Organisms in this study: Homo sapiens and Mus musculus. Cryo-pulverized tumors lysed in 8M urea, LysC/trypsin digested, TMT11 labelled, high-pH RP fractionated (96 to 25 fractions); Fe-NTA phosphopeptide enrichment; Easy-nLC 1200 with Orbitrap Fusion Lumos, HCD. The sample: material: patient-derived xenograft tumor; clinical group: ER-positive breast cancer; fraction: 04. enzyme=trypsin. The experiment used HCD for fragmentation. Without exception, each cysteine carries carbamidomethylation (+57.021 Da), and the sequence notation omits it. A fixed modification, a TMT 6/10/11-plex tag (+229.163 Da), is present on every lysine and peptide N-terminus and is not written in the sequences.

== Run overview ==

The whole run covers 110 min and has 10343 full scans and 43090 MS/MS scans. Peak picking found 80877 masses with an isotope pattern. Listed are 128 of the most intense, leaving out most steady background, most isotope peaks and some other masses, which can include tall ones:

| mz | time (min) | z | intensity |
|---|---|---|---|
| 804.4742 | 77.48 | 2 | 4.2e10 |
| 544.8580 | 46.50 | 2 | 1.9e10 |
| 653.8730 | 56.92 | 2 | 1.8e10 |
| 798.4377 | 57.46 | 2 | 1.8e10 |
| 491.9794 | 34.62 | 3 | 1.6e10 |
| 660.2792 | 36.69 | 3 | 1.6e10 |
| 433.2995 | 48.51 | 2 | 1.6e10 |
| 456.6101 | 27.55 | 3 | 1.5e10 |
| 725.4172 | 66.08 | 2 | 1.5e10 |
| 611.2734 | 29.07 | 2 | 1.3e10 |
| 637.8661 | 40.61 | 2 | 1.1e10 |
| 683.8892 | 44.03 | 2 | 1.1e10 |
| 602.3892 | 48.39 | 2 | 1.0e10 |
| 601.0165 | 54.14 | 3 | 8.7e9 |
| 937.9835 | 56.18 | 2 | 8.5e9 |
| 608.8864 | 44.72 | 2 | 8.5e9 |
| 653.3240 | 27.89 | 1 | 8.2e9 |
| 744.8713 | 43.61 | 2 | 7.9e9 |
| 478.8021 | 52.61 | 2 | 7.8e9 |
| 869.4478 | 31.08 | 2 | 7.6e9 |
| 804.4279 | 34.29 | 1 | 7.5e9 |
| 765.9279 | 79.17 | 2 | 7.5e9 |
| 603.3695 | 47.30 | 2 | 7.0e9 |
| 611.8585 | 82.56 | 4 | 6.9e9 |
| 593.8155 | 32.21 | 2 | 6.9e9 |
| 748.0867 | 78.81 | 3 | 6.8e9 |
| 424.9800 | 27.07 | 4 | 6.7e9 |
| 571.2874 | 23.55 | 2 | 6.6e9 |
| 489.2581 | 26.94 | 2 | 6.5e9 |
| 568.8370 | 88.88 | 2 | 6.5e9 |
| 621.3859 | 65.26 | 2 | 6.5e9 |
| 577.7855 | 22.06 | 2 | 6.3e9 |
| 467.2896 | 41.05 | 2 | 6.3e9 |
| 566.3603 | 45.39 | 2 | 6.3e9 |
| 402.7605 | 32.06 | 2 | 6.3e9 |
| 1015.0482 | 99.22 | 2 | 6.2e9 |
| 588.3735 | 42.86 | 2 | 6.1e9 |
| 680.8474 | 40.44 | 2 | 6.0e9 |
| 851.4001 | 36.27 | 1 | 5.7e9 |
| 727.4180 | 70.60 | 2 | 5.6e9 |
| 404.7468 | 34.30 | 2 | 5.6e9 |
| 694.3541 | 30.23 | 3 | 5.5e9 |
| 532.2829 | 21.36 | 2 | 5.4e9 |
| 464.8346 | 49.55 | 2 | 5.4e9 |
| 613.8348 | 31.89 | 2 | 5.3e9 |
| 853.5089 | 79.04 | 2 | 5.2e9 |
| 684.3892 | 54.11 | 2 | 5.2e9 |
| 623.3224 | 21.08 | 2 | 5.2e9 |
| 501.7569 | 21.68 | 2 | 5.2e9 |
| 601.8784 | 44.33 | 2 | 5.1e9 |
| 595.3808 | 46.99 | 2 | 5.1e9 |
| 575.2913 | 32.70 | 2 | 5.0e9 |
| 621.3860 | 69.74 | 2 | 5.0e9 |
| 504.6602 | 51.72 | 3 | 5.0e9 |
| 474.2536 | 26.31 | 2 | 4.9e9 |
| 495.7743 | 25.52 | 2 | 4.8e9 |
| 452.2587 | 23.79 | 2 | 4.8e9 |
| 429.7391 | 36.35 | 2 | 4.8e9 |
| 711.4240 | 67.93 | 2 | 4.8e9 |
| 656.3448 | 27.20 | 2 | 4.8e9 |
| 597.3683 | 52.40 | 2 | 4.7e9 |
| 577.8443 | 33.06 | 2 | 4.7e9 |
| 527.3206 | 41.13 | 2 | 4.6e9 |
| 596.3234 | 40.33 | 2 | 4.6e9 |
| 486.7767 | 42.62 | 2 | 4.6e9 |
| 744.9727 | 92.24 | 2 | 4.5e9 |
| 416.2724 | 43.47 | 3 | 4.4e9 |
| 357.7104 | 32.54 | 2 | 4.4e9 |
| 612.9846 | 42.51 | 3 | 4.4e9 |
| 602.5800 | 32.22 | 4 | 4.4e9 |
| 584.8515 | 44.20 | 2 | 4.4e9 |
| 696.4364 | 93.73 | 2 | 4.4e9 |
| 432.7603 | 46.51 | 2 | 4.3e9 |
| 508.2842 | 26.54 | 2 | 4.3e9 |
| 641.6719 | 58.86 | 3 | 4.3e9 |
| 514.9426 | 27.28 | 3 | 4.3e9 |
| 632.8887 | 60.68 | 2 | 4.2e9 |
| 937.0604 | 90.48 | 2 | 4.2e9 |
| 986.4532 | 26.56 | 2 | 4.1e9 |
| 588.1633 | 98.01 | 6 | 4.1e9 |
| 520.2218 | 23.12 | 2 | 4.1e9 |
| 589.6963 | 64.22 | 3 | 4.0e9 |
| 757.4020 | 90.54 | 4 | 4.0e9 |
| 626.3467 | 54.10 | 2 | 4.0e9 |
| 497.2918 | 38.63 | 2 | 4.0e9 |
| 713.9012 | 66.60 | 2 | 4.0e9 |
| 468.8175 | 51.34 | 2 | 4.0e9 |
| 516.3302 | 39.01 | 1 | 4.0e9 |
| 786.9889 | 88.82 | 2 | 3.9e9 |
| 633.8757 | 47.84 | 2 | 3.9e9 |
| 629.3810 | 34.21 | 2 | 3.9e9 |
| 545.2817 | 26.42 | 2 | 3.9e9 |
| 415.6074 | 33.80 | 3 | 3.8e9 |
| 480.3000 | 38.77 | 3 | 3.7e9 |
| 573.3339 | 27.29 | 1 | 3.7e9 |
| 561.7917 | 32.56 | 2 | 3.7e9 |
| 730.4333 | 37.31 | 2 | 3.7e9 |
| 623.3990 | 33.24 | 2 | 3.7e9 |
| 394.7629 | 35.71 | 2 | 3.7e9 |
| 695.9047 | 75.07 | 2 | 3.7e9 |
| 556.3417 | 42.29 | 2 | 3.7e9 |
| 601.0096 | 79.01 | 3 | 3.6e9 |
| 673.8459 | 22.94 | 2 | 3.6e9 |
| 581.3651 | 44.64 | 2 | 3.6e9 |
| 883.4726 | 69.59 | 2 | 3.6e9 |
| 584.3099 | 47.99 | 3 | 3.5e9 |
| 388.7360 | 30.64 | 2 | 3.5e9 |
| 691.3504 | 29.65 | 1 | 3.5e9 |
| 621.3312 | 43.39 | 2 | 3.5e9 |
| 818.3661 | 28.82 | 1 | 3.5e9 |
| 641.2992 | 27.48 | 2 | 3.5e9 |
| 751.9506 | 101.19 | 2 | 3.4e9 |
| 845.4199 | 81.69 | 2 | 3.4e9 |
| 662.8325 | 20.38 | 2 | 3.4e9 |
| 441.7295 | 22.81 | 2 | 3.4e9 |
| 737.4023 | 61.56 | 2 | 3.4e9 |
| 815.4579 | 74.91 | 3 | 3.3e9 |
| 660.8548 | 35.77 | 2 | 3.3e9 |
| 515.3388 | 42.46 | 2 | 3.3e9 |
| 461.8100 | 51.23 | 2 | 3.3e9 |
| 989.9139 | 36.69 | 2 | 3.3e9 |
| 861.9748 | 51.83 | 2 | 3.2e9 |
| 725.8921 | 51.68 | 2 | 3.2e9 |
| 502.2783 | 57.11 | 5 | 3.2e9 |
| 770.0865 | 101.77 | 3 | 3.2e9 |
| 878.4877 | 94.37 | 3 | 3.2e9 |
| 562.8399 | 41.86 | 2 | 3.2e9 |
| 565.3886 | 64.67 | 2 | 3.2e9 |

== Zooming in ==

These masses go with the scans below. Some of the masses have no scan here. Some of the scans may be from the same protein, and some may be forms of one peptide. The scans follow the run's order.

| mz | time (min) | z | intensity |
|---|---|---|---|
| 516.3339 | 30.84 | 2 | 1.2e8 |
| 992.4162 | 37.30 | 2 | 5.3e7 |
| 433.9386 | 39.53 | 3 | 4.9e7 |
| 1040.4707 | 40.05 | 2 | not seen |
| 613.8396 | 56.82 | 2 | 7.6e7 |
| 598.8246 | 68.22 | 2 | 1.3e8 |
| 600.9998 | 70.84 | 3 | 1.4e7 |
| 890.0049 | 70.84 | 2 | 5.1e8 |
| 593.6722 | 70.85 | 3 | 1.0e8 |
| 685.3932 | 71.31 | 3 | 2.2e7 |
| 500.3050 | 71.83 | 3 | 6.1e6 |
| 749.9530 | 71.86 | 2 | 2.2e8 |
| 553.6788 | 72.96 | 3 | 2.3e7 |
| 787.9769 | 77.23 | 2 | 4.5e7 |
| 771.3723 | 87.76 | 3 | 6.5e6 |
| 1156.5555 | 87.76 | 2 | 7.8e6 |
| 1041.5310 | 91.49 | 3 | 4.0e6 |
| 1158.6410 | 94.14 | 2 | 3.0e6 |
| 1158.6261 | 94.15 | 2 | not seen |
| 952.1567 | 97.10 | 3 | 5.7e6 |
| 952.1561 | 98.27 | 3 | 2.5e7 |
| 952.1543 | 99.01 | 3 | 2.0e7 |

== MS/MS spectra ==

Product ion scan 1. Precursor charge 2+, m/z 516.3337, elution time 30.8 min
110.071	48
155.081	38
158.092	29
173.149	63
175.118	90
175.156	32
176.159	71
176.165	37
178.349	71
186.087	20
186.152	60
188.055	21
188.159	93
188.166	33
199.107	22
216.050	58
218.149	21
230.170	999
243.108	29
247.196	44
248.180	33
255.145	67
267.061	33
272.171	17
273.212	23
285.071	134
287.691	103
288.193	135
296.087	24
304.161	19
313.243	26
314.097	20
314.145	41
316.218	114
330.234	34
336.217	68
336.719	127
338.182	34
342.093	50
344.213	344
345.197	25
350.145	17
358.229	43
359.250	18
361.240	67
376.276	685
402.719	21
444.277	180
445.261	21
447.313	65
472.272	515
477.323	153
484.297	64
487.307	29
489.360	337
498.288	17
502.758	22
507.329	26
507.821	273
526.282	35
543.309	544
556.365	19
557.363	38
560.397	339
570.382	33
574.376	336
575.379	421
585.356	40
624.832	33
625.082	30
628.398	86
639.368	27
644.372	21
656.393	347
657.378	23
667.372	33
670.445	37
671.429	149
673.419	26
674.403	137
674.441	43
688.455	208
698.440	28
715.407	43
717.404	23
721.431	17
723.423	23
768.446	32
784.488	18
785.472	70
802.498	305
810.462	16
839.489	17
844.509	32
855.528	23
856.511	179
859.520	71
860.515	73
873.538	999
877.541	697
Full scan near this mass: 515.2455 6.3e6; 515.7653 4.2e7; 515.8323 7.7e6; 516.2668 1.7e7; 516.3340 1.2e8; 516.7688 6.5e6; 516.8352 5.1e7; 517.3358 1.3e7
Ranking:
* GGGAALK (prob. 0.90)
Labelled peaks: 186.087 is GGA internal, 230.170 is intact tag, 316.218 is y4²⁺, 336.217 is y5-NH3²⁺, 344.213 is b2, 359.250 is y1-NH3, 376.276 is y1, 444.277 is a4, 472.272 is b4, 489.360 is y2, 507.329 is parent-H2O²⁺, 507.821 is parent-NH3²⁺, 543.309 is b5, 560.397 is y3, 628.398 is a6, 656.393 is b6, 671.429 is y5-NH3, 688.455 is y5

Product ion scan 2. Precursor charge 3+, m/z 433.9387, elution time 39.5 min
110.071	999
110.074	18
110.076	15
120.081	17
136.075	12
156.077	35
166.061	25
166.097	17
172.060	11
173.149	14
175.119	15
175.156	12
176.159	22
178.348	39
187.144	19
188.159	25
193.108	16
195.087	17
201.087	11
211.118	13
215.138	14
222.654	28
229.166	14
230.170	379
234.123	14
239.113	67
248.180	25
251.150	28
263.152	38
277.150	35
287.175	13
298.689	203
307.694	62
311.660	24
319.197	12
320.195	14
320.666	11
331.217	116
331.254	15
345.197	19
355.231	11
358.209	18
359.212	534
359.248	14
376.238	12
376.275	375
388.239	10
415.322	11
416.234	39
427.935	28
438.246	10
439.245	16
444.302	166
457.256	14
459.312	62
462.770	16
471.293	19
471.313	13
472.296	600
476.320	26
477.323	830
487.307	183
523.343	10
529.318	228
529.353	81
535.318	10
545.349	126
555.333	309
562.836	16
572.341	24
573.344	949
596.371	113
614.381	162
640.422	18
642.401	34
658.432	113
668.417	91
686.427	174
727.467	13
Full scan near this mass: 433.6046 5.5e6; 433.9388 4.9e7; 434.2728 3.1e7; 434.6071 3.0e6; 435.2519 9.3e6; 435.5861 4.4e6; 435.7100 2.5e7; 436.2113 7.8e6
Ranking:
* EITIHTK (prob. 0.99)
Labelled peaks: 110.071 is imm H, 187.144 is IT-CO internal, 211.118 is HT-CO internal, 215.138 is IT internal, 230.170 is intact tag, 239.113 is HT internal, 251.150 is IH internal, 298.689 is y3-H2O²⁺, 307.694 is y3²⁺, 331.217 is a1, 355.231 is y4-H2O²⁺, 359.212 is b1, 359.248 is y1-NH3, 376.275 is y1, 427.935 is parent-H2O³⁺, 444.302 is a2, 459.312 is y2-H2O, 462.770 is b6²⁺, 472.296 is b2, 477.323 is y2, 545.349 is a3, 555.333 is b3-H2O, 573.344 is b3, 596.371 is y3-H2O, 614.381 is y3, 658.432 is a4, 668.417 is b4-H2O, 686.427 is b4, 727.467 is y4

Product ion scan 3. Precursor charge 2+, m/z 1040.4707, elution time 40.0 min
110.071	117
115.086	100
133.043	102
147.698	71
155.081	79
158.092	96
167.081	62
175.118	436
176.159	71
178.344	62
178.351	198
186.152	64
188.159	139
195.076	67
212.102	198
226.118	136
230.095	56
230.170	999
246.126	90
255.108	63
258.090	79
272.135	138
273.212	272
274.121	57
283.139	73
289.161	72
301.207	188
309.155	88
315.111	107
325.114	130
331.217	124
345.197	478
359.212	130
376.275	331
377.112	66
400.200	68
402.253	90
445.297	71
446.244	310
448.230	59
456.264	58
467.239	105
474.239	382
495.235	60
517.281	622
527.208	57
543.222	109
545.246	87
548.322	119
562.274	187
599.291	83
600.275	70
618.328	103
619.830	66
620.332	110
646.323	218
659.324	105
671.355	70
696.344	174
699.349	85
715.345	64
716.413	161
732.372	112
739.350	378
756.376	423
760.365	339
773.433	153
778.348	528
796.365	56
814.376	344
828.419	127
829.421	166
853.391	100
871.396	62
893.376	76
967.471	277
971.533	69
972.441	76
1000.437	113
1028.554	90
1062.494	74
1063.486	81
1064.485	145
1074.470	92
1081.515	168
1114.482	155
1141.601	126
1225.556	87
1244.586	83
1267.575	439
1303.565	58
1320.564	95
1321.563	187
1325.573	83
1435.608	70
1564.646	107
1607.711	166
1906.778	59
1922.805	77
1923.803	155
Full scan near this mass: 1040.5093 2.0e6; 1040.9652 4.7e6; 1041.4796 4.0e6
Ranking:
* ATDENPCGIDSECINR (prob. 0.90)
Labelled peaks: 133.043 is imm C(cam), 158.092 is y1-NH3, 175.118 is y1, 230.170 is intact tag, 272.135 is y2-NH3, 273.212 is a1, 289.161 is y2, 301.207 is b1, 315.111 is PCG internal, 377.112 is SEC internal, 402.253 is b2, 517.281 is b3, 543.222 is PCGID internal, 545.246 is y4-NH3, 562.274 is y4, 618.328 is a4, 646.323 is b4, 732.372 is a5, 760.365 is b5, 778.348 is y6, 893.376 is y7, 1063.486 is y9, 1074.470 is b8, 1320.564 is y11
Likely co-fragmented peptide: DEPQDGENPNPPNWSR, charge 2, m/z 1040.98; its peaks: 448.230 is y3, 474.239 is b2, 659.324 is y5, 699.349 is b4, 756.376 is y6, 814.376 is b5, 871.396 is b6, 967.471 is y8, 1000.437 is b7, 1081.515 is y9, 1114.482 is b8, 1267.575 is y11, 1325.573 is b10, 1607.711 is y14

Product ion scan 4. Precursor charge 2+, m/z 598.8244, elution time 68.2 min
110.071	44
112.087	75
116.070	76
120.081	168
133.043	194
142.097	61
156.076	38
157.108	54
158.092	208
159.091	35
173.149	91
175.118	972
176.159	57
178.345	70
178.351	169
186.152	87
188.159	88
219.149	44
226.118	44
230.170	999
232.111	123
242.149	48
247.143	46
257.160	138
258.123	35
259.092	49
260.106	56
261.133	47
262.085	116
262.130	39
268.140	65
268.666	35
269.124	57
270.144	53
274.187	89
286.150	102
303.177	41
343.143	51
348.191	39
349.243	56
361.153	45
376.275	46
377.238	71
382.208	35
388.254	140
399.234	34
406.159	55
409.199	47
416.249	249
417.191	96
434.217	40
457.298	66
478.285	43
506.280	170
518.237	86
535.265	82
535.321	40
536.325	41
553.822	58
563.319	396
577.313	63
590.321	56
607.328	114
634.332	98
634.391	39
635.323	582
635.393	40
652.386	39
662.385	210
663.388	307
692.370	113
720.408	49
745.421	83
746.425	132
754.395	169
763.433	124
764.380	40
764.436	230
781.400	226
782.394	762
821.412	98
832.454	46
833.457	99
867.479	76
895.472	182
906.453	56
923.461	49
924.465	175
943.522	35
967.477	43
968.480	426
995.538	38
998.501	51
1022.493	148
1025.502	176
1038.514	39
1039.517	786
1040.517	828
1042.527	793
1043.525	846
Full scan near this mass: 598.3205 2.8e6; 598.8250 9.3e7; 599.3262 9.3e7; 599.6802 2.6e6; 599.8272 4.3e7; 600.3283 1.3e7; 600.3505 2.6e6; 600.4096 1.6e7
Ranking:
* WFVTCVR (prob. 0.99)
Labelled peaks: 112.087 is imm R-NH3, 120.081 is imm F, 133.043 is imm C(cam), 157.108 is y1-H2O, 158.092 is y1-NH3, 159.091 is imm W, 175.118 is y1, 230.170 is intact tag, 257.160 is y2-NH3, 274.187 is y2, 343.143 is VTC-H2O internal, 348.191 is FVT internal, 361.153 is VTC internal, 388.254 is a1, 416.249 is b1, 417.191 is y3-NH3, 434.217 is y3, 518.237 is y4-NH3, 535.265 is y4, 535.321 is a2, 563.319 is b2, 634.332 is y5, 634.391 is a3, 662.385 is b3, 745.421 is b4-H2O, 763.433 is b4, 764.380 is y6-NH3, 781.400 is y6, 923.461 is b5
Likely co-fragmented peptide: FEEFLQR, charge 2, m/z 599.33; its peaks: 303.177 is y2, 506.280 is b2, 635.323 is b3, 692.370 is y5, 782.394 is b4, 821.412 is y6, 895.472 is b5

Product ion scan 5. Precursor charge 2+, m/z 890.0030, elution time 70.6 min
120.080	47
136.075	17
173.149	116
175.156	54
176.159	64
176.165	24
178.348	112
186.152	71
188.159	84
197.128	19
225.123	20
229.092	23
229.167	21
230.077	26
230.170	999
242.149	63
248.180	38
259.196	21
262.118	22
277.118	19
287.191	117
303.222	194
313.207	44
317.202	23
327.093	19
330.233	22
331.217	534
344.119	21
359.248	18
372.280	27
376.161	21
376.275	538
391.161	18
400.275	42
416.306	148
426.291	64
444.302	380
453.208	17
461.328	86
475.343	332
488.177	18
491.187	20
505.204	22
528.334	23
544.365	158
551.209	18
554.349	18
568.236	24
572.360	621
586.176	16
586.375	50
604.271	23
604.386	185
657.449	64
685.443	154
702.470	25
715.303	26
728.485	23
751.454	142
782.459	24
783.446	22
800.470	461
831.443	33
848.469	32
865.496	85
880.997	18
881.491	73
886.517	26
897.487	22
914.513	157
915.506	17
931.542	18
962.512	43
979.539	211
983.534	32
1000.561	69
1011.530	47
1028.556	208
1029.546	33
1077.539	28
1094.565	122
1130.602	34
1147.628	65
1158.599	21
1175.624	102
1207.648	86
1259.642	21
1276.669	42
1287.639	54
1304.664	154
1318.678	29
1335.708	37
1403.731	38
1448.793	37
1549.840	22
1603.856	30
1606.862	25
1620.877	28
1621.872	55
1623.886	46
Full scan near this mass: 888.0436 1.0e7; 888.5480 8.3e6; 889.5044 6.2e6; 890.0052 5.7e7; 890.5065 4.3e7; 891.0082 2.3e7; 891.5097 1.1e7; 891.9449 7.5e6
Ranking:
* TLQLDNNFEVK (prob. 0.99)
Labelled peaks: 120.080 is imm F, 229.092 is NN internal, 230.077 is DN internal, 230.170 is intact tag, 242.149 is LQ internal, 262.118 is NF internal, 277.118 is FE internal, 303.222 is a1, 331.217 is b1, 344.119 is DNN internal, 359.248 is y1-NH3, 376.161 is NNF internal, 376.275 is y1, 391.161 is NFE internal, 416.306 is a2, 426.291 is b2-H2O, 444.302 is b2, 475.343 is y2, 491.187 is DNNF internal, 505.204 is NNFE internal, 544.365 is a3, 554.349 is b3-H2O, 572.360 is b3, 586.375 is y3-H2O, 604.386 is y3, 657.449 is a4, 685.443 is b4, 751.454 is y4, 782.459 is b5-H2O, 783.446 is b5-NH3, 800.470 is b5, 848.469 is y5-NH3, 865.496 is y5, 880.997 is parent-H2O²⁺, 881.491 is parent-NH3²⁺, 886.517 is a6, 897.487 is b6-NH3, 914.513 is b6, 962.512 is y6-NH3, 979.539 is y6, 1000.561 is a7, 1011.530 is b7-NH3, 1028.556 is b7, 1077.539 is y7-NH3, 1094.565 is y7, 1147.628 is a8, 1158.599 is b8-NH3, 1175.624 is b8, 1207.648 is y8, 1276.669 is a9, 1287.639 is b9-NH3, 1304.664 is b9, 1318.678 is y9-NH3, 1335.708 is y9, 1403.731 is b10, 1448.793 is y10

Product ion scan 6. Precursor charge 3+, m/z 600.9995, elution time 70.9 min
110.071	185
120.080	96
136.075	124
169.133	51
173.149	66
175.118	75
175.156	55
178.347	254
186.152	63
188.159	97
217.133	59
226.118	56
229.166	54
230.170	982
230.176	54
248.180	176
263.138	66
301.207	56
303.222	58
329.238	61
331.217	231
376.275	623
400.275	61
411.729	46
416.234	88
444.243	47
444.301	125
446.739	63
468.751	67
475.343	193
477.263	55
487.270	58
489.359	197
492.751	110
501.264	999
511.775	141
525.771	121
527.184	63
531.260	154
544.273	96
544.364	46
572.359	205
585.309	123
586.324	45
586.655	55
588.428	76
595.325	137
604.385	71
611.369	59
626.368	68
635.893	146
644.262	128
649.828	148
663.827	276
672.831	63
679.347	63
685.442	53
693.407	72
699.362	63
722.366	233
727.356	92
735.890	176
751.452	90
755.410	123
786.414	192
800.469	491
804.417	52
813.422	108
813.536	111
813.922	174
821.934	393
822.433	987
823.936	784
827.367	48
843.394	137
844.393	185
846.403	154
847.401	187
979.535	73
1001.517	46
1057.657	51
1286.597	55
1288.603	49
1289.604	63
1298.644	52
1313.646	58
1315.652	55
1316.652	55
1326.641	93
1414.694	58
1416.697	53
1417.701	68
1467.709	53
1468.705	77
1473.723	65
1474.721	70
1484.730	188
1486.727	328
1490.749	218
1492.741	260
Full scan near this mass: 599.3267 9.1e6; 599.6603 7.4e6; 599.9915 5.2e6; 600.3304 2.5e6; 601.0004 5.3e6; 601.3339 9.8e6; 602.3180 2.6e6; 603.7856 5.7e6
Ranking: unknown

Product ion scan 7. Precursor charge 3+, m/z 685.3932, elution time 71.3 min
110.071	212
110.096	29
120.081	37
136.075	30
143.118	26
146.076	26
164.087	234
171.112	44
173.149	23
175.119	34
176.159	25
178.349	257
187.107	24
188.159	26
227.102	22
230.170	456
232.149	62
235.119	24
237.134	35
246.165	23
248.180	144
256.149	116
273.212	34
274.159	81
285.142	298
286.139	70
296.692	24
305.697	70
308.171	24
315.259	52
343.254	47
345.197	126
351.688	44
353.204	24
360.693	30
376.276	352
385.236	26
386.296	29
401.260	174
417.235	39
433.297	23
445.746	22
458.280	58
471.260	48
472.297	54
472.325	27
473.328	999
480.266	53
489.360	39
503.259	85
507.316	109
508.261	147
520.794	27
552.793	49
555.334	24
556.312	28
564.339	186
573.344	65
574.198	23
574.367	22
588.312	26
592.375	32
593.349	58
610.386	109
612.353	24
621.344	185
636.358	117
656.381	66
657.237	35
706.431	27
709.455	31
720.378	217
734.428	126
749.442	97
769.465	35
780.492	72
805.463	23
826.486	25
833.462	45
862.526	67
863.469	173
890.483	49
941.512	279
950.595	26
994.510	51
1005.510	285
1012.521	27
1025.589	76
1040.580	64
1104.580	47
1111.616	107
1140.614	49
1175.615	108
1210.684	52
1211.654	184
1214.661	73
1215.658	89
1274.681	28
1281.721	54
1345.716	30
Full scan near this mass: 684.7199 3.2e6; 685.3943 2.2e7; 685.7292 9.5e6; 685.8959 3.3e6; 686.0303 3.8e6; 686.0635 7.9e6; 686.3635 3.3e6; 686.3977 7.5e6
Ranking:
* IETM[Oxidation]LGDVAVAVHPK (prob. 0.99)
Labelled peaks: 110.071 is imm H, 230.170 is intact tag, 286.139 is LGD internal, 305.697 is y3²⁺, 308.171 is AVH internal, 315.259 is a1, 343.254 is b1, 376.276 is y1, 472.297 is b2, 473.328 is y2, 555.334 is b3-H2O, 573.344 is b3, 592.375 is y3-H2O, 610.386 is y3, 656.381 is b4-CH4SO, 709.455 is y4, 720.378 is b4, 769.465 is b5-CH4SO, 780.492 is y5, 805.463 is a5, 826.486 is b6-CH4SO, 833.462 is b5, 862.526 is y6-NH3, 890.483 is b6, 941.512 is b7-CH4SO, 950.595 is y7, 1005.510 is b7, 1040.580 is b8-CH4SO, 1104.580 is b8, 1111.616 is b9-CH4SO, 1175.615 is b9, 1210.684 is b10-CH4SO, 1274.681 is b10, 1281.721 is b11-CH4SO, 1345.716 is b11

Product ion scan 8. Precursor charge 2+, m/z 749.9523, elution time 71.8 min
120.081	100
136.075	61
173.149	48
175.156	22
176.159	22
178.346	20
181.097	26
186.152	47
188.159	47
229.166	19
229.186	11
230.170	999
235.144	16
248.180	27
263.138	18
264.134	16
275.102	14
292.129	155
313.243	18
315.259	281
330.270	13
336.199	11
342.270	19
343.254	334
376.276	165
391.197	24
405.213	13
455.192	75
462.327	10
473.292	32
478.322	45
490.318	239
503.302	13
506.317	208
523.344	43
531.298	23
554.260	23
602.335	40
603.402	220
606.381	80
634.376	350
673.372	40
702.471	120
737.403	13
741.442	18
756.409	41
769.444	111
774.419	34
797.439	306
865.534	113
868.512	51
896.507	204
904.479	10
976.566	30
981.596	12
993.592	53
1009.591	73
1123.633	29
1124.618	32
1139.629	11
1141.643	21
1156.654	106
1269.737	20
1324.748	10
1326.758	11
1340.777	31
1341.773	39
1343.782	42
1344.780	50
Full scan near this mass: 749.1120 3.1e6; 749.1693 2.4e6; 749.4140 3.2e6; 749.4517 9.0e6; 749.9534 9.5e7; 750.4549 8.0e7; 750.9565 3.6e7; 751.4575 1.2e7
Ranking:
* IYQYVINK (prob. 0.99)
Labelled peaks: 136.075 is imm Y, 230.170 is intact tag, 235.144 is YV-CO internal, 263.138 is YV internal, 264.134 is YQ-CO internal, 292.129 is YQ internal, 315.259 is a1, 343.254 is b1, 376.276 is y1, 391.197 is QYV internal, 455.192 is YQY internal, 473.292 is y2-NH3, 478.322 is a2, 490.318 is y2, 506.317 is b2, 554.260 is YQYV internal, 603.402 is y3, 606.381 is a3, 634.376 is b3, 702.471 is y4, 741.442 is parent-NH3²⁺, 769.444 is a4, 797.439 is b4, 865.534 is y5, 868.512 is a5, 896.507 is b5, 976.566 is y6-NH3, 981.596 is a6, 993.592 is y6, 1009.591 is b6, 1123.633 is b7, 1139.629 is y7-NH3, 1156.654 is y7

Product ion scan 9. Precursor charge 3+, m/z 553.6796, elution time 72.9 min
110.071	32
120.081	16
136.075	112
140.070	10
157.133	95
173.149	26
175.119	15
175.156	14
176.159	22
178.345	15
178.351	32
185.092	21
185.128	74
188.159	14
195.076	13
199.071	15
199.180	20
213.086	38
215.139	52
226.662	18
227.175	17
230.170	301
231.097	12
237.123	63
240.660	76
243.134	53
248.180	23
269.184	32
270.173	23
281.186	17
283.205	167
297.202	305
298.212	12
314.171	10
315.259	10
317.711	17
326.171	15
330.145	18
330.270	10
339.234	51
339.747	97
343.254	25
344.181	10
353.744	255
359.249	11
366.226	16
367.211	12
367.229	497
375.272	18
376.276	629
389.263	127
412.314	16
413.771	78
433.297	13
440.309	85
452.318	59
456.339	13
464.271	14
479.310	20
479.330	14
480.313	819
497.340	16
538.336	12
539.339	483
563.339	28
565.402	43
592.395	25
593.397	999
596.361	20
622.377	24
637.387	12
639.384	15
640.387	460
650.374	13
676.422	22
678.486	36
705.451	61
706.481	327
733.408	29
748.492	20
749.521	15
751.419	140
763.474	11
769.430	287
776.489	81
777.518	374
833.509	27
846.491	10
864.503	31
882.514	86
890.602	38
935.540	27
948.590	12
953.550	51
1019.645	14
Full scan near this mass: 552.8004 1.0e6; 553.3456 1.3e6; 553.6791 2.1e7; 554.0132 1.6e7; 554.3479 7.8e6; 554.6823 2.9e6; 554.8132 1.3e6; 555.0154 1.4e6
Ranking:
* HILIALETYK (prob. 0.99)
Labelled peaks: 110.071 is imm H, 136.075 is imm Y, 157.133 is IA-CO internal, 185.128 is IA internal, 199.180 is IL-CO internal, 213.086 is ET-H2O internal, 215.139 is LE-CO internal, 227.175 is IL internal, 230.170 is intact tag, 231.097 is ET internal, 240.660 is b2²⁺, 243.134 is LE internal, 270.173 is y2²⁺, 297.202 is b3²⁺, 298.212 is LIA internal, 314.171 is ALE internal, 326.171 is LET-H2O internal, 339.234 is a1, 344.181 is LET internal, 353.744 is b4²⁺, 359.249 is y1-NH3, 367.229 is b1, 376.276 is y1, 389.263 is b5²⁺, 452.318 is a2, 480.313 is b2, 539.339 is y2, 565.402 is a3, 593.397 is b3, 622.377 is y3-H2O, 640.387 is y3, 678.486 is a4, 706.481 is b4, 749.521 is a5, 751.419 is y4-H2O, 769.430 is y4, 777.518 is b5, 864.503 is y5-H2O, 882.514 is y5, 890.602 is b6, 935.540 is y6-H2O, 953.550 is y6, 1019.645 is b7

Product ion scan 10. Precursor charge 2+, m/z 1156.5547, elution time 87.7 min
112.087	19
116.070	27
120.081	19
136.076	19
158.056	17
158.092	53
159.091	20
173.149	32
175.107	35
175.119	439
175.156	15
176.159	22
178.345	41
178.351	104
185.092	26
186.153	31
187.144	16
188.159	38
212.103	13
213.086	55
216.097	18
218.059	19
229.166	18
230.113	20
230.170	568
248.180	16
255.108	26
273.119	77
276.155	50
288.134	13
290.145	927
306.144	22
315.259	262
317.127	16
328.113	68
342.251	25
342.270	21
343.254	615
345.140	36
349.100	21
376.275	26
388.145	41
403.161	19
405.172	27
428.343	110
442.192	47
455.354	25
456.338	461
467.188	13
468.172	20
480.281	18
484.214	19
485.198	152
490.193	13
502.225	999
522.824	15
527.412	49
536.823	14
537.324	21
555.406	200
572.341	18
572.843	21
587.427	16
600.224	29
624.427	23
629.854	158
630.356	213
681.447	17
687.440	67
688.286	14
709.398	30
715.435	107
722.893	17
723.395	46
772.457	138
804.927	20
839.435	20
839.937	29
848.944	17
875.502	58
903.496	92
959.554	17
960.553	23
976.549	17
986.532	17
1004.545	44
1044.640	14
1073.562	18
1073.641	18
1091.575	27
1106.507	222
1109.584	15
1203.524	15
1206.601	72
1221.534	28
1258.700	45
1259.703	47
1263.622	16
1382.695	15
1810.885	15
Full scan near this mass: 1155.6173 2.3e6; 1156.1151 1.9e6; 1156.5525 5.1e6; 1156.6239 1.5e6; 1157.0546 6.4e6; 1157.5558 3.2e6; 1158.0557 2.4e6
Ranking:
* LIVCGMTSN[Deamidated]GFTIADPDDR (prob. 0.99)
Labelled peaks: 112.087 is imm R-NH3, 120.081 is imm F, 158.092 is y1-NH3, 175.119 is y1, 185.092 is DP-CO internal, 213.086 is DP internal, 218.059 is CG internal, 230.170 is intact tag, 273.119 is y2-NH3, 288.134 is GFT-H2O internal, 290.145 is y2, 306.144 is GFT internal, 315.259 is a1, 317.127 is VCG internal, 328.113 is DPD internal, 343.254 is b1, 349.100 is CGM internal, 388.145 is y3-NH3, 405.172 is y3, 428.343 is a2, 456.338 is b2, 484.214 is y4-H2O, 485.198 is y4-NH3, 502.225 is y4, 527.412 is a3, 555.406 is b3, 600.224 is y5-NH3, 687.440 is a4, 688.286 is y6, 715.435 is b4, 772.457 is b5, 875.502 is a6, 903.496 is b6, 976.549 is a7, 986.532 is b7-H2O, 1004.545 is b7, 1073.562 is b8-H2O, 1091.575 is b8, 1106.507 is y10, 1203.524 is y11-H2O, 1206.601 is b9, 1221.534 is y11, 1263.622 is b10, 1810.885 is b15

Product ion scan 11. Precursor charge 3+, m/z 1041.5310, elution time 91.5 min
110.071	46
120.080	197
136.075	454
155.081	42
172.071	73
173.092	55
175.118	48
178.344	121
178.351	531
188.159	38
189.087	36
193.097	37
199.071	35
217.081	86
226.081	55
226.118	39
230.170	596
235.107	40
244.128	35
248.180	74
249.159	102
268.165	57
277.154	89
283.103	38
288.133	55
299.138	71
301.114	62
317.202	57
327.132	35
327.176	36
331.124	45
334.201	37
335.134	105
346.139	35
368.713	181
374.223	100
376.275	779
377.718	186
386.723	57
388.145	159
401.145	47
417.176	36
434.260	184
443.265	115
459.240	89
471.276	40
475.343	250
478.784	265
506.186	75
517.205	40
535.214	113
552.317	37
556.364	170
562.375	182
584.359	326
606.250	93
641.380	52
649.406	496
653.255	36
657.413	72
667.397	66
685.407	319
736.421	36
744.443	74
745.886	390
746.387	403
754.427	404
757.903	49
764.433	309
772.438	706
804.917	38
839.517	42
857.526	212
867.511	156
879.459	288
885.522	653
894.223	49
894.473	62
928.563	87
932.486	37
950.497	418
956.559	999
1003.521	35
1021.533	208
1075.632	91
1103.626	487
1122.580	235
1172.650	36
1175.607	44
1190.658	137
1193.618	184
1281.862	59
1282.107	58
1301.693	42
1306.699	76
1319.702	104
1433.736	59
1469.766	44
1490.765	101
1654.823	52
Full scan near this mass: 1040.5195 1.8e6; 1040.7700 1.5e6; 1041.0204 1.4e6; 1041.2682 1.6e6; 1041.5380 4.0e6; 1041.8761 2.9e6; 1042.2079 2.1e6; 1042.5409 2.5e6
Ranking:
* SGPITSIAFSENGYYLATAADDSSVK (prob. 0.99)
Labelled peaks: 120.080 is imm F, 136.075 is imm Y, 155.081 is GP internal, 172.071 is NG internal, 173.092 is AT internal, 189.087 is TS internal, 199.071 is SE-H2O internal, 217.081 is SE internal, 226.118 is ATA-H2O internal, 230.170 is intact tag, 235.107 is FS internal, 244.128 is ATA internal, 249.159 is YL-CO internal, 268.165 is GPI internal, 277.154 is YL internal, 283.103 is ENG-H2O internal, 299.138 is YY-CO internal, 301.114 is ENG internal, 317.202 is b1, 327.132 is YY internal, 331.124 is SEN internal, 335.134 is NGY internal, 374.223 is b2, 376.275 is y1, 388.145 is SENG internal, 471.276 is b3, 475.343 is y2, 556.364 is a4, 562.375 is y3, 584.359 is b4, 649.406 is y4, 657.413 is a5, 667.397 is b5-H2O, 685.407 is b5, 744.443 is a6, 754.427 is b6-H2O, 764.433 is y5, 772.438 is b6, 857.526 is a7, 867.511 is b7-H2O, 879.459 is y6, 885.522 is b7, 928.563 is a8, 932.486 is y7-H2O, 950.497 is y7, 956.559 is b8, 1003.521 is y8-H2O, 1021.533 is y8, 1075.632 is a9, 1103.626 is b9, 1122.580 is y9, 1172.650 is b10-H2O, 1175.607 is y10-H2O, 1190.658 is b10, 1193.618 is y10, 1301.693 is b11-H2O, 1306.699 is y11, 1319.702 is b11, 1433.736 is b12, 1469.766 is y12, 1490.765 is b13

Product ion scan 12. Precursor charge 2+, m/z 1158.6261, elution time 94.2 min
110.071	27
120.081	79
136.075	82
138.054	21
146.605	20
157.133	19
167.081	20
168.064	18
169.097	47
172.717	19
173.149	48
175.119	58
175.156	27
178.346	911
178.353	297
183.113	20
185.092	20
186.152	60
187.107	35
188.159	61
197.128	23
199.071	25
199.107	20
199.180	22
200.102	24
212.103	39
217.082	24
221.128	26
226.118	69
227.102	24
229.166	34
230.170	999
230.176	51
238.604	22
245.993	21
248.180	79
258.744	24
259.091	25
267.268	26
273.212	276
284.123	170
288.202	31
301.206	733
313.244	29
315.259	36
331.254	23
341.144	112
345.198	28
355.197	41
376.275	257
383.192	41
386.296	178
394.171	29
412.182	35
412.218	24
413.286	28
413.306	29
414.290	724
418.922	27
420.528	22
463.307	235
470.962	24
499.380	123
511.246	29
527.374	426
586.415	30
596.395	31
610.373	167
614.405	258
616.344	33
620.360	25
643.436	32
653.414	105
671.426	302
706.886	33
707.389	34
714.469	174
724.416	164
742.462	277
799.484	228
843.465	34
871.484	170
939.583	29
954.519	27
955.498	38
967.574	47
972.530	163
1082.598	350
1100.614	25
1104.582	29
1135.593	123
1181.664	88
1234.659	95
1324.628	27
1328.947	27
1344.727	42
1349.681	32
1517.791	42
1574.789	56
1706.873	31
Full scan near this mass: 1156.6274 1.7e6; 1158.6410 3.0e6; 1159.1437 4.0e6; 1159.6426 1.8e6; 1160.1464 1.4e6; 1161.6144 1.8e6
Ranking:
* ALLSGAGPADVYTFNFSK (prob. 0.90)
Labelled peaks: 120.081 is imm F, 136.075 is imm Y, 169.097 is PA internal, 226.118 is AGP internal, 230.170 is intact tag, 273.212 is a1, 284.123 is PAD internal, 301.206 is b1, 341.144 is GPAD internal, 376.275 is y1, 383.192 is PADV internal, 386.296 is a2, 394.171 is YTF-H2O internal, 412.182 is YTF internal, 414.290 is b2, 463.307 is y2, 499.380 is a3, 527.374 is b3, 596.395 is b4-H2O, 610.373 is y3, 614.405 is b4, 643.436 is a5, 653.414 is b5-H2O, 671.426 is b5, 707.389 is y4-NH3, 714.469 is a6, 724.416 is y4, 742.462 is b6, 799.484 is b7, 871.484 is y5, 939.583 is a9, 954.519 is y6-H2O, 955.498 is y6-NH3, 967.574 is b9, 972.530 is y6, 1082.598 is b10, 1135.593 is y7, 1181.664 is b11, 1234.659 is y8, 1344.727 is b12, 1349.681 is y9, 1517.791 is y11, 1574.789 is y12, 1706.873 is b15

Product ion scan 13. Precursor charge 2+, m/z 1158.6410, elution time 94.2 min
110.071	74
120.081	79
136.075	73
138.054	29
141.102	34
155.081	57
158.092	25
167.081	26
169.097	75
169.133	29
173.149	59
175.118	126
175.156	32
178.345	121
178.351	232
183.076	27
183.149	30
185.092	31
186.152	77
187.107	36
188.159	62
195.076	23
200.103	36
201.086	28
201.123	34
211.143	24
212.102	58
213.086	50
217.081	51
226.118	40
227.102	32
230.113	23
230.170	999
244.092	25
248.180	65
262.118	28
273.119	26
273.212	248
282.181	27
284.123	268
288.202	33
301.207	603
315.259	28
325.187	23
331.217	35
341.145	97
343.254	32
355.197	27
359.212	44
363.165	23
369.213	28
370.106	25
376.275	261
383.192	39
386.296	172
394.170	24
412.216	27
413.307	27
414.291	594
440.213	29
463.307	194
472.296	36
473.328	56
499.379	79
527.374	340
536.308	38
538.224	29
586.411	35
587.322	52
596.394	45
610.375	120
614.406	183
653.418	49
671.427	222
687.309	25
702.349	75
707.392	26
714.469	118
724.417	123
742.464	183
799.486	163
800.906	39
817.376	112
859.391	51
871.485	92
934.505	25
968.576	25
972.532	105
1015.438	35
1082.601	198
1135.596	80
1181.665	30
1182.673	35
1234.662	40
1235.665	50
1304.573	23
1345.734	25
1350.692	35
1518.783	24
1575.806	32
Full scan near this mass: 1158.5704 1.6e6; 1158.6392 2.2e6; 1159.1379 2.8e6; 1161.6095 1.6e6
Same precursor as scan 12 and at about the same time. The peaks in common include that scan's y1, y2, y3, y4, y5, y6, y7 and y8.
Ranking:
* ALLSGAGPADVYTFNFSK (prob. 0.90)
Labelled peaks: 120.081 is imm F, 136.075 is imm Y, 141.102 is PA-CO internal, 155.081 is GP internal, 169.097 is PA internal, 201.123 is LS internal, 226.118 is AGP internal, 230.170 is intact tag, 262.118 is FN internal, 273.119 is SGAG internal, 273.212 is a1, 284.123 is PAD internal, 301.207 is b1, 341.145 is GPAD internal, 363.165 is TFN internal, 376.275 is y1, 383.192 is PADV internal, 386.296 is a2, 414.291 is b2, 463.307 is y2, 499.379 is a3, 527.374 is b3, 586.411 is a4, 596.394 is b4-H2O, 610.375 is y3, 614.406 is b4, 653.418 is b5-H2O, 671.427 is b5, 702.349 is y10-NH3²⁺, 707.392 is y4-NH3, 714.469 is a6, 724.417 is y4, 742.464 is b6, 799.486 is b7, 871.485 is y5, 972.532 is y6, 1082.601 is b10, 1135.596 is y7, 1181.665 is b11, 1182.673 is b11+i, 1234.662 is y8, 1235.665 is y8+i

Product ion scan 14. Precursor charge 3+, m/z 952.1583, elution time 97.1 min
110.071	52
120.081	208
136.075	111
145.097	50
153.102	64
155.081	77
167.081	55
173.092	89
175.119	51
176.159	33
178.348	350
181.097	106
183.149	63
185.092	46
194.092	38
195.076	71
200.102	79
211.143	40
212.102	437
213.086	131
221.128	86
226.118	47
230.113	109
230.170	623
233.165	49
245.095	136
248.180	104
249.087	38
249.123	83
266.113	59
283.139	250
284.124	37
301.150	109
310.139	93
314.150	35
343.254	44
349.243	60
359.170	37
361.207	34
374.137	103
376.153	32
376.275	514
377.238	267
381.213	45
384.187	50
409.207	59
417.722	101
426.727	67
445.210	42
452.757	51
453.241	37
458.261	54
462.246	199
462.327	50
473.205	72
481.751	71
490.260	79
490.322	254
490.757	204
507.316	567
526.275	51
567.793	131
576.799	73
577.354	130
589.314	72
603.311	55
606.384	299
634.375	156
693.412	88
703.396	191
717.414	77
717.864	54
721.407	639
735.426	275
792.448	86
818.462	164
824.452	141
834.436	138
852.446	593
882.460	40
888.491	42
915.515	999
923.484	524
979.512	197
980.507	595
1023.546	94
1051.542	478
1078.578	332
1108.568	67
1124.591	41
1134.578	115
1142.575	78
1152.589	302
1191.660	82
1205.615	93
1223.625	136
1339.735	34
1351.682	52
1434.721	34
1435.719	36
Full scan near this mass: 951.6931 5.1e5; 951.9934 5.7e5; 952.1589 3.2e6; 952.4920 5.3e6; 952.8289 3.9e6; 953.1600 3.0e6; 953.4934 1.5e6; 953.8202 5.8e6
Ranking:
* FISGSMAGATAQTFIYPM[Oxidation]EVMK (prob. 0.99)
Labelled peaks: 120.081 is imm F, 136.075 is imm Y, 145.097 is AT-CO internal, 155.081 is AT-H2O internal, 173.092 is AT internal, 200.102 is AQ internal, 212.102 is QT-H2O internal, 221.128 is TF-CO internal, 230.113 is QT internal, 230.170 is intact tag, 245.095 is PM[Oxidation] internal, 249.123 is TF internal, 283.139 is TAQ-H2O internal, 301.150 is TAQ internal, 349.243 is a1, 374.137 is PM[Oxidation]E internal, 376.153 is M[Oxidation]EV internal, 376.275 is y1, 377.238 is b1, 458.261 is y6-CH4SO²⁺, 462.327 is a2, 473.205 is PM[Oxidation]EV internal, 481.751 is y6-NH3²⁺, 490.260 is y6²⁺, 490.322 is b2, 507.316 is y2, 577.354 is b3, 606.384 is y3, 634.375 is b4, 693.412 is a5, 703.396 is b5-H2O, 717.414 is y4-H2O, 721.407 is b5, 735.426 is y4, 818.462 is y5-CH4SO, 824.452 is a6, 834.436 is b6-H2O, 852.446 is b6, 882.460 is y5, 915.515 is y6-CH4SO, 923.484 is b7, 979.512 is y6, 980.507 is b8, 1023.546 is a9, 1051.542 is b9, 1078.578 is y7-CH4SO, 1124.591 is a10, 1134.578 is b10-H2O, 1142.575 is y7, 1152.589 is b10, 1191.660 is y8-CH4SO, 1205.615 is b11-H2O, 1223.625 is b11, 1351.682 is b12, 1434.721 is b13-H2O, 1435.719 is b13-H2O+i

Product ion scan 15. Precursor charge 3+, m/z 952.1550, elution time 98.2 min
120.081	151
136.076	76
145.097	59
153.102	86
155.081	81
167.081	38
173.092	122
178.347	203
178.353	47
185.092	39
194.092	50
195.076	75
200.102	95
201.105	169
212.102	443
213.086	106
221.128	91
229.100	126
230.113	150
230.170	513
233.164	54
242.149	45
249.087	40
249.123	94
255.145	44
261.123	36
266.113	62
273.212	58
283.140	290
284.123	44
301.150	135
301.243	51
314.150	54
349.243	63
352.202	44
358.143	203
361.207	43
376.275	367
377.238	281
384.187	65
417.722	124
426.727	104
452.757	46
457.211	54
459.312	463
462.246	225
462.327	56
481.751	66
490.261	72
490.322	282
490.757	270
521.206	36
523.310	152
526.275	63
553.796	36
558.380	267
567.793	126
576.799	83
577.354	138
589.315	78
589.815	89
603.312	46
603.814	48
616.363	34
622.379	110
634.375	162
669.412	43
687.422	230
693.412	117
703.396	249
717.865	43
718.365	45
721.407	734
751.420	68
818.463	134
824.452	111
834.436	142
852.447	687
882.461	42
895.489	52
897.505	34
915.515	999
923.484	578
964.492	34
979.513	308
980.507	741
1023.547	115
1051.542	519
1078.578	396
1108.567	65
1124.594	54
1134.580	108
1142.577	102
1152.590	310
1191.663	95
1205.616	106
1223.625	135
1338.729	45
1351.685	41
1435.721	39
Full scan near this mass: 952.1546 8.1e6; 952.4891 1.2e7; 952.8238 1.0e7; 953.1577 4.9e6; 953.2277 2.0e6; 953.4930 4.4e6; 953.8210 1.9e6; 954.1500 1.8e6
Same precursor as scan 14. A modification may sit on another residue here, which would move the fragments between the two sites. Shared peaks include that scan's b10, b11, b12, y1, y5, y6, y6²⁺ and y7.
Ranking:
* FISGSMAGATAQTFIYPMEVM[Oxidation]K (prob. 0.99)
Labelled peaks: 120.081 is imm F, 136.076 is imm Y, 145.097 is AT-CO internal, 155.081 is AT-H2O internal, 173.092 is AT internal, 200.102 is AQ internal, 201.105 is PM-CO internal, 212.102 is QT-H2O internal, 221.128 is TF-CO internal, 229.100 is PM internal, 230.113 is QT internal, 230.170 is intact tag, 249.123 is TF internal, 261.123 is YP internal, 283.140 is TAQ-H2O internal, 301.150 is TAQ internal, 349.243 is a1, 358.143 is PME internal, 376.275 is y1, 377.238 is b1, 457.211 is PMEV internal, 459.312 is y2-CH4SO, 462.327 is a2, 481.751 is y6-NH3²⁺, 490.261 is y6²⁺, 490.322 is b2, 521.206 is YPME internal, 523.310 is y2, 558.380 is y3-CH4SO, 577.354 is b3, 616.363 is b4-H2O, 622.379 is y3, 634.375 is b4, 687.422 is y4-CH4SO, 693.412 is a5, 703.396 is b5-H2O, 721.407 is b5, 751.420 is y4, 818.463 is y5-CH4SO, 824.452 is a6, 834.436 is b6-H2O, 852.447 is b6, 882.461 is y5, 895.489 is a7, 915.515 is y6-CH4SO, 923.484 is b7, 979.513 is y6, 980.507 is b8, 1023.547 is a9, 1051.542 is b9, 1078.578 is y7-CH4SO, 1124.594 is a10, 1134.580 is b10-H2O, 1142.577 is y7, 1152.590 is b10, 1191.663 is y8-CH4SO, 1205.616 is b11-H2O, 1223.625 is b11, 1338.729 is y9-CH4SO, 1351.685 is b12

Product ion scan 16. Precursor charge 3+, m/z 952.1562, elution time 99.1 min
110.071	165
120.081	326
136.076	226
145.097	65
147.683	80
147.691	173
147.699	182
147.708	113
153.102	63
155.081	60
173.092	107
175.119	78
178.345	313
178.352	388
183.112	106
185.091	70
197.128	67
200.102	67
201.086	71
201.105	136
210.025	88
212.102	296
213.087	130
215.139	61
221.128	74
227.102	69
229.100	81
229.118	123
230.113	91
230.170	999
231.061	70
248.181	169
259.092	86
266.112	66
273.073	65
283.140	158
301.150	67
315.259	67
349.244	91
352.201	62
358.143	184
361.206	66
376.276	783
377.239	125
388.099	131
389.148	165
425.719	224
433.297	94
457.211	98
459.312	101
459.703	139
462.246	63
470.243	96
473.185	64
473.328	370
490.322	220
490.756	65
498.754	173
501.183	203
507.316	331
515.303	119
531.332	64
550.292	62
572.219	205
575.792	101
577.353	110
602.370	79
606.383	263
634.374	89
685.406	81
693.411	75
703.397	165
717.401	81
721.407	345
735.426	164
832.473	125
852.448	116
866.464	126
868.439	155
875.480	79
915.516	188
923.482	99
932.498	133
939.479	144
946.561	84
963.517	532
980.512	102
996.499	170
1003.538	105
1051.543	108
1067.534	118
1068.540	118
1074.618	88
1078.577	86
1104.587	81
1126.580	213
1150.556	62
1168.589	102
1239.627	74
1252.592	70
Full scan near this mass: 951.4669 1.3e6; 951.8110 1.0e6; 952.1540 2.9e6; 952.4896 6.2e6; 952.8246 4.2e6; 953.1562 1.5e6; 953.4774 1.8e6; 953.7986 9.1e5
The same precursor as scan 15. A modification may sit on another residue here, which would move the fragments between the two sites. Shared peaks include that scan's b1, b2, b3, b4, b5 and y1.
Ranking:
* FISGSM[Oxidation]AGATAQTFIYPMEVMK (prob. 0.99)
Labelled peaks: 120.081 is imm F, 136.076 is imm Y, 200.102 is AGA internal, 212.102 is GAT-H2O internal, 230.113 is GAT internal, 230.170 is intact tag, 283.140 is TAQ-H2O internal, 301.150 is TAQ internal, 349.244 is a1, 358.143 is PME internal, 376.276 is y1, 377.239 is b1, 457.211 is PMEV internal, 490.322 is b2, 507.316 is y2, 577.353 is b3, 606.383 is y3, 634.374 is b4, 693.411 is a5, 703.397 is b5-H2O, 721.407 is b5, 735.426 is y4, 866.464 is y5, 868.439 is b6, 875.480 is b7-CH4SO, 932.498 is b8-CH4SO, 939.479 is b7, 963.517 is y6, 996.499 is b8, 1003.538 is b9-CH4SO, 1067.534 is b9, 1068.540 is b9+i, 1104.587 is b10-CH4SO, 1126.580 is y7, 1168.589 is b10, 1239.627 is b11

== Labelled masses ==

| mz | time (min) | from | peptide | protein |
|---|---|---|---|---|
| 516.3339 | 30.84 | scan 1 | GGGAALK | NSD1 |
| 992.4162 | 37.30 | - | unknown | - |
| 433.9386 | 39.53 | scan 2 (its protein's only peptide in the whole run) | EITIHTK | PODXL (rests on one peptide) |
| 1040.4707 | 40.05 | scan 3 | ATDENPCGIDSECINR | NSD1 |
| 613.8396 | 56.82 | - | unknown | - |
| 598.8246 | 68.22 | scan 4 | WFVTCVR | VARS1 |
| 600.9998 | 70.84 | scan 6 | unknown | - |
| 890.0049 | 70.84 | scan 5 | TLQLDNNFEVK | PRPF19 |
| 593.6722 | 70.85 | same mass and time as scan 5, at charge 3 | TLQLDNNFEVK | PRPF19 |
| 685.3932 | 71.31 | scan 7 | IETM[Oxidation]LGDVAVAVHPK | VARS1 |
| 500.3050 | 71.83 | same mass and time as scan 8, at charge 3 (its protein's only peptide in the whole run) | IYQYVINK | CTPS1 (rests on one peptide) |
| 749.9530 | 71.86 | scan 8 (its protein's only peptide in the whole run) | IYQYVINK | CTPS1 (rests on one peptide) |
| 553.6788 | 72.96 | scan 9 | HILIALETYK | RO60 |
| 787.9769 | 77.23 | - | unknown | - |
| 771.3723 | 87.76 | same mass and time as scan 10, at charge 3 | LIVCGMTSN[Deamidated]GFTIADPDDR | RO60 |
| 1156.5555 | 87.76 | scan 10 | LIVCGMTSN[Deamidated]GFTIADPDDR | RO60 |
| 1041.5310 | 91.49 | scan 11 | SGPITSIAFSENGYYLATAADDSSVK | PRPF19 |
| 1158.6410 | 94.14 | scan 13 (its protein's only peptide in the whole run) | ALLSGAGPADVYTFNFSK | XRCC4 (rests on one peptide) |
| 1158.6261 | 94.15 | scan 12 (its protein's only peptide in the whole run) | ALLSGAGPADVYTFNFSK | XRCC4 (rests on one peptide) |
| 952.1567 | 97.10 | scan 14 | FISGSMAGATAQTFIYPM[Oxidation]EVMK | SLC25A24 |
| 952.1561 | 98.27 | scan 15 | FISGSMAGATAQTFIYPMEVM[Oxidation]K | SLC25A24 |
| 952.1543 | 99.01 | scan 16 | FISGSM[Oxidation]AGATAQTFIYPMEVMK | SLC25A24 |

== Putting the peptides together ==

- Scans 1 and 3: 2 peptides of Histone-lysine N-methyltransferase, H3 lysine-36 specific (NSD1, Q96L73, Homo sapiens). These scans cover residues 1536-1542 and 1899-1914 of its 2696 residues.
- Scans 4 and 7: 2 peptides of Valine--tRNA ligase (VARS1, P26640, Homo sapiens). These scans cover residues 190-196 and 538-552 of its 1264 residues.
- Scans 5 and 11: 2 peptides of Pre-mRNA-processing factor 19 (PRPF19, Q9UMS4, Homo sapiens). These scans cover residues 392-417 and 429-439 of its 504 residues.
- Scans 9 and 10: 2 peptides of RNA-binding protein RO60 (RO60, P10155, Homo sapiens). These scans cover residues 323-332 and 496-514 of its 538 residues.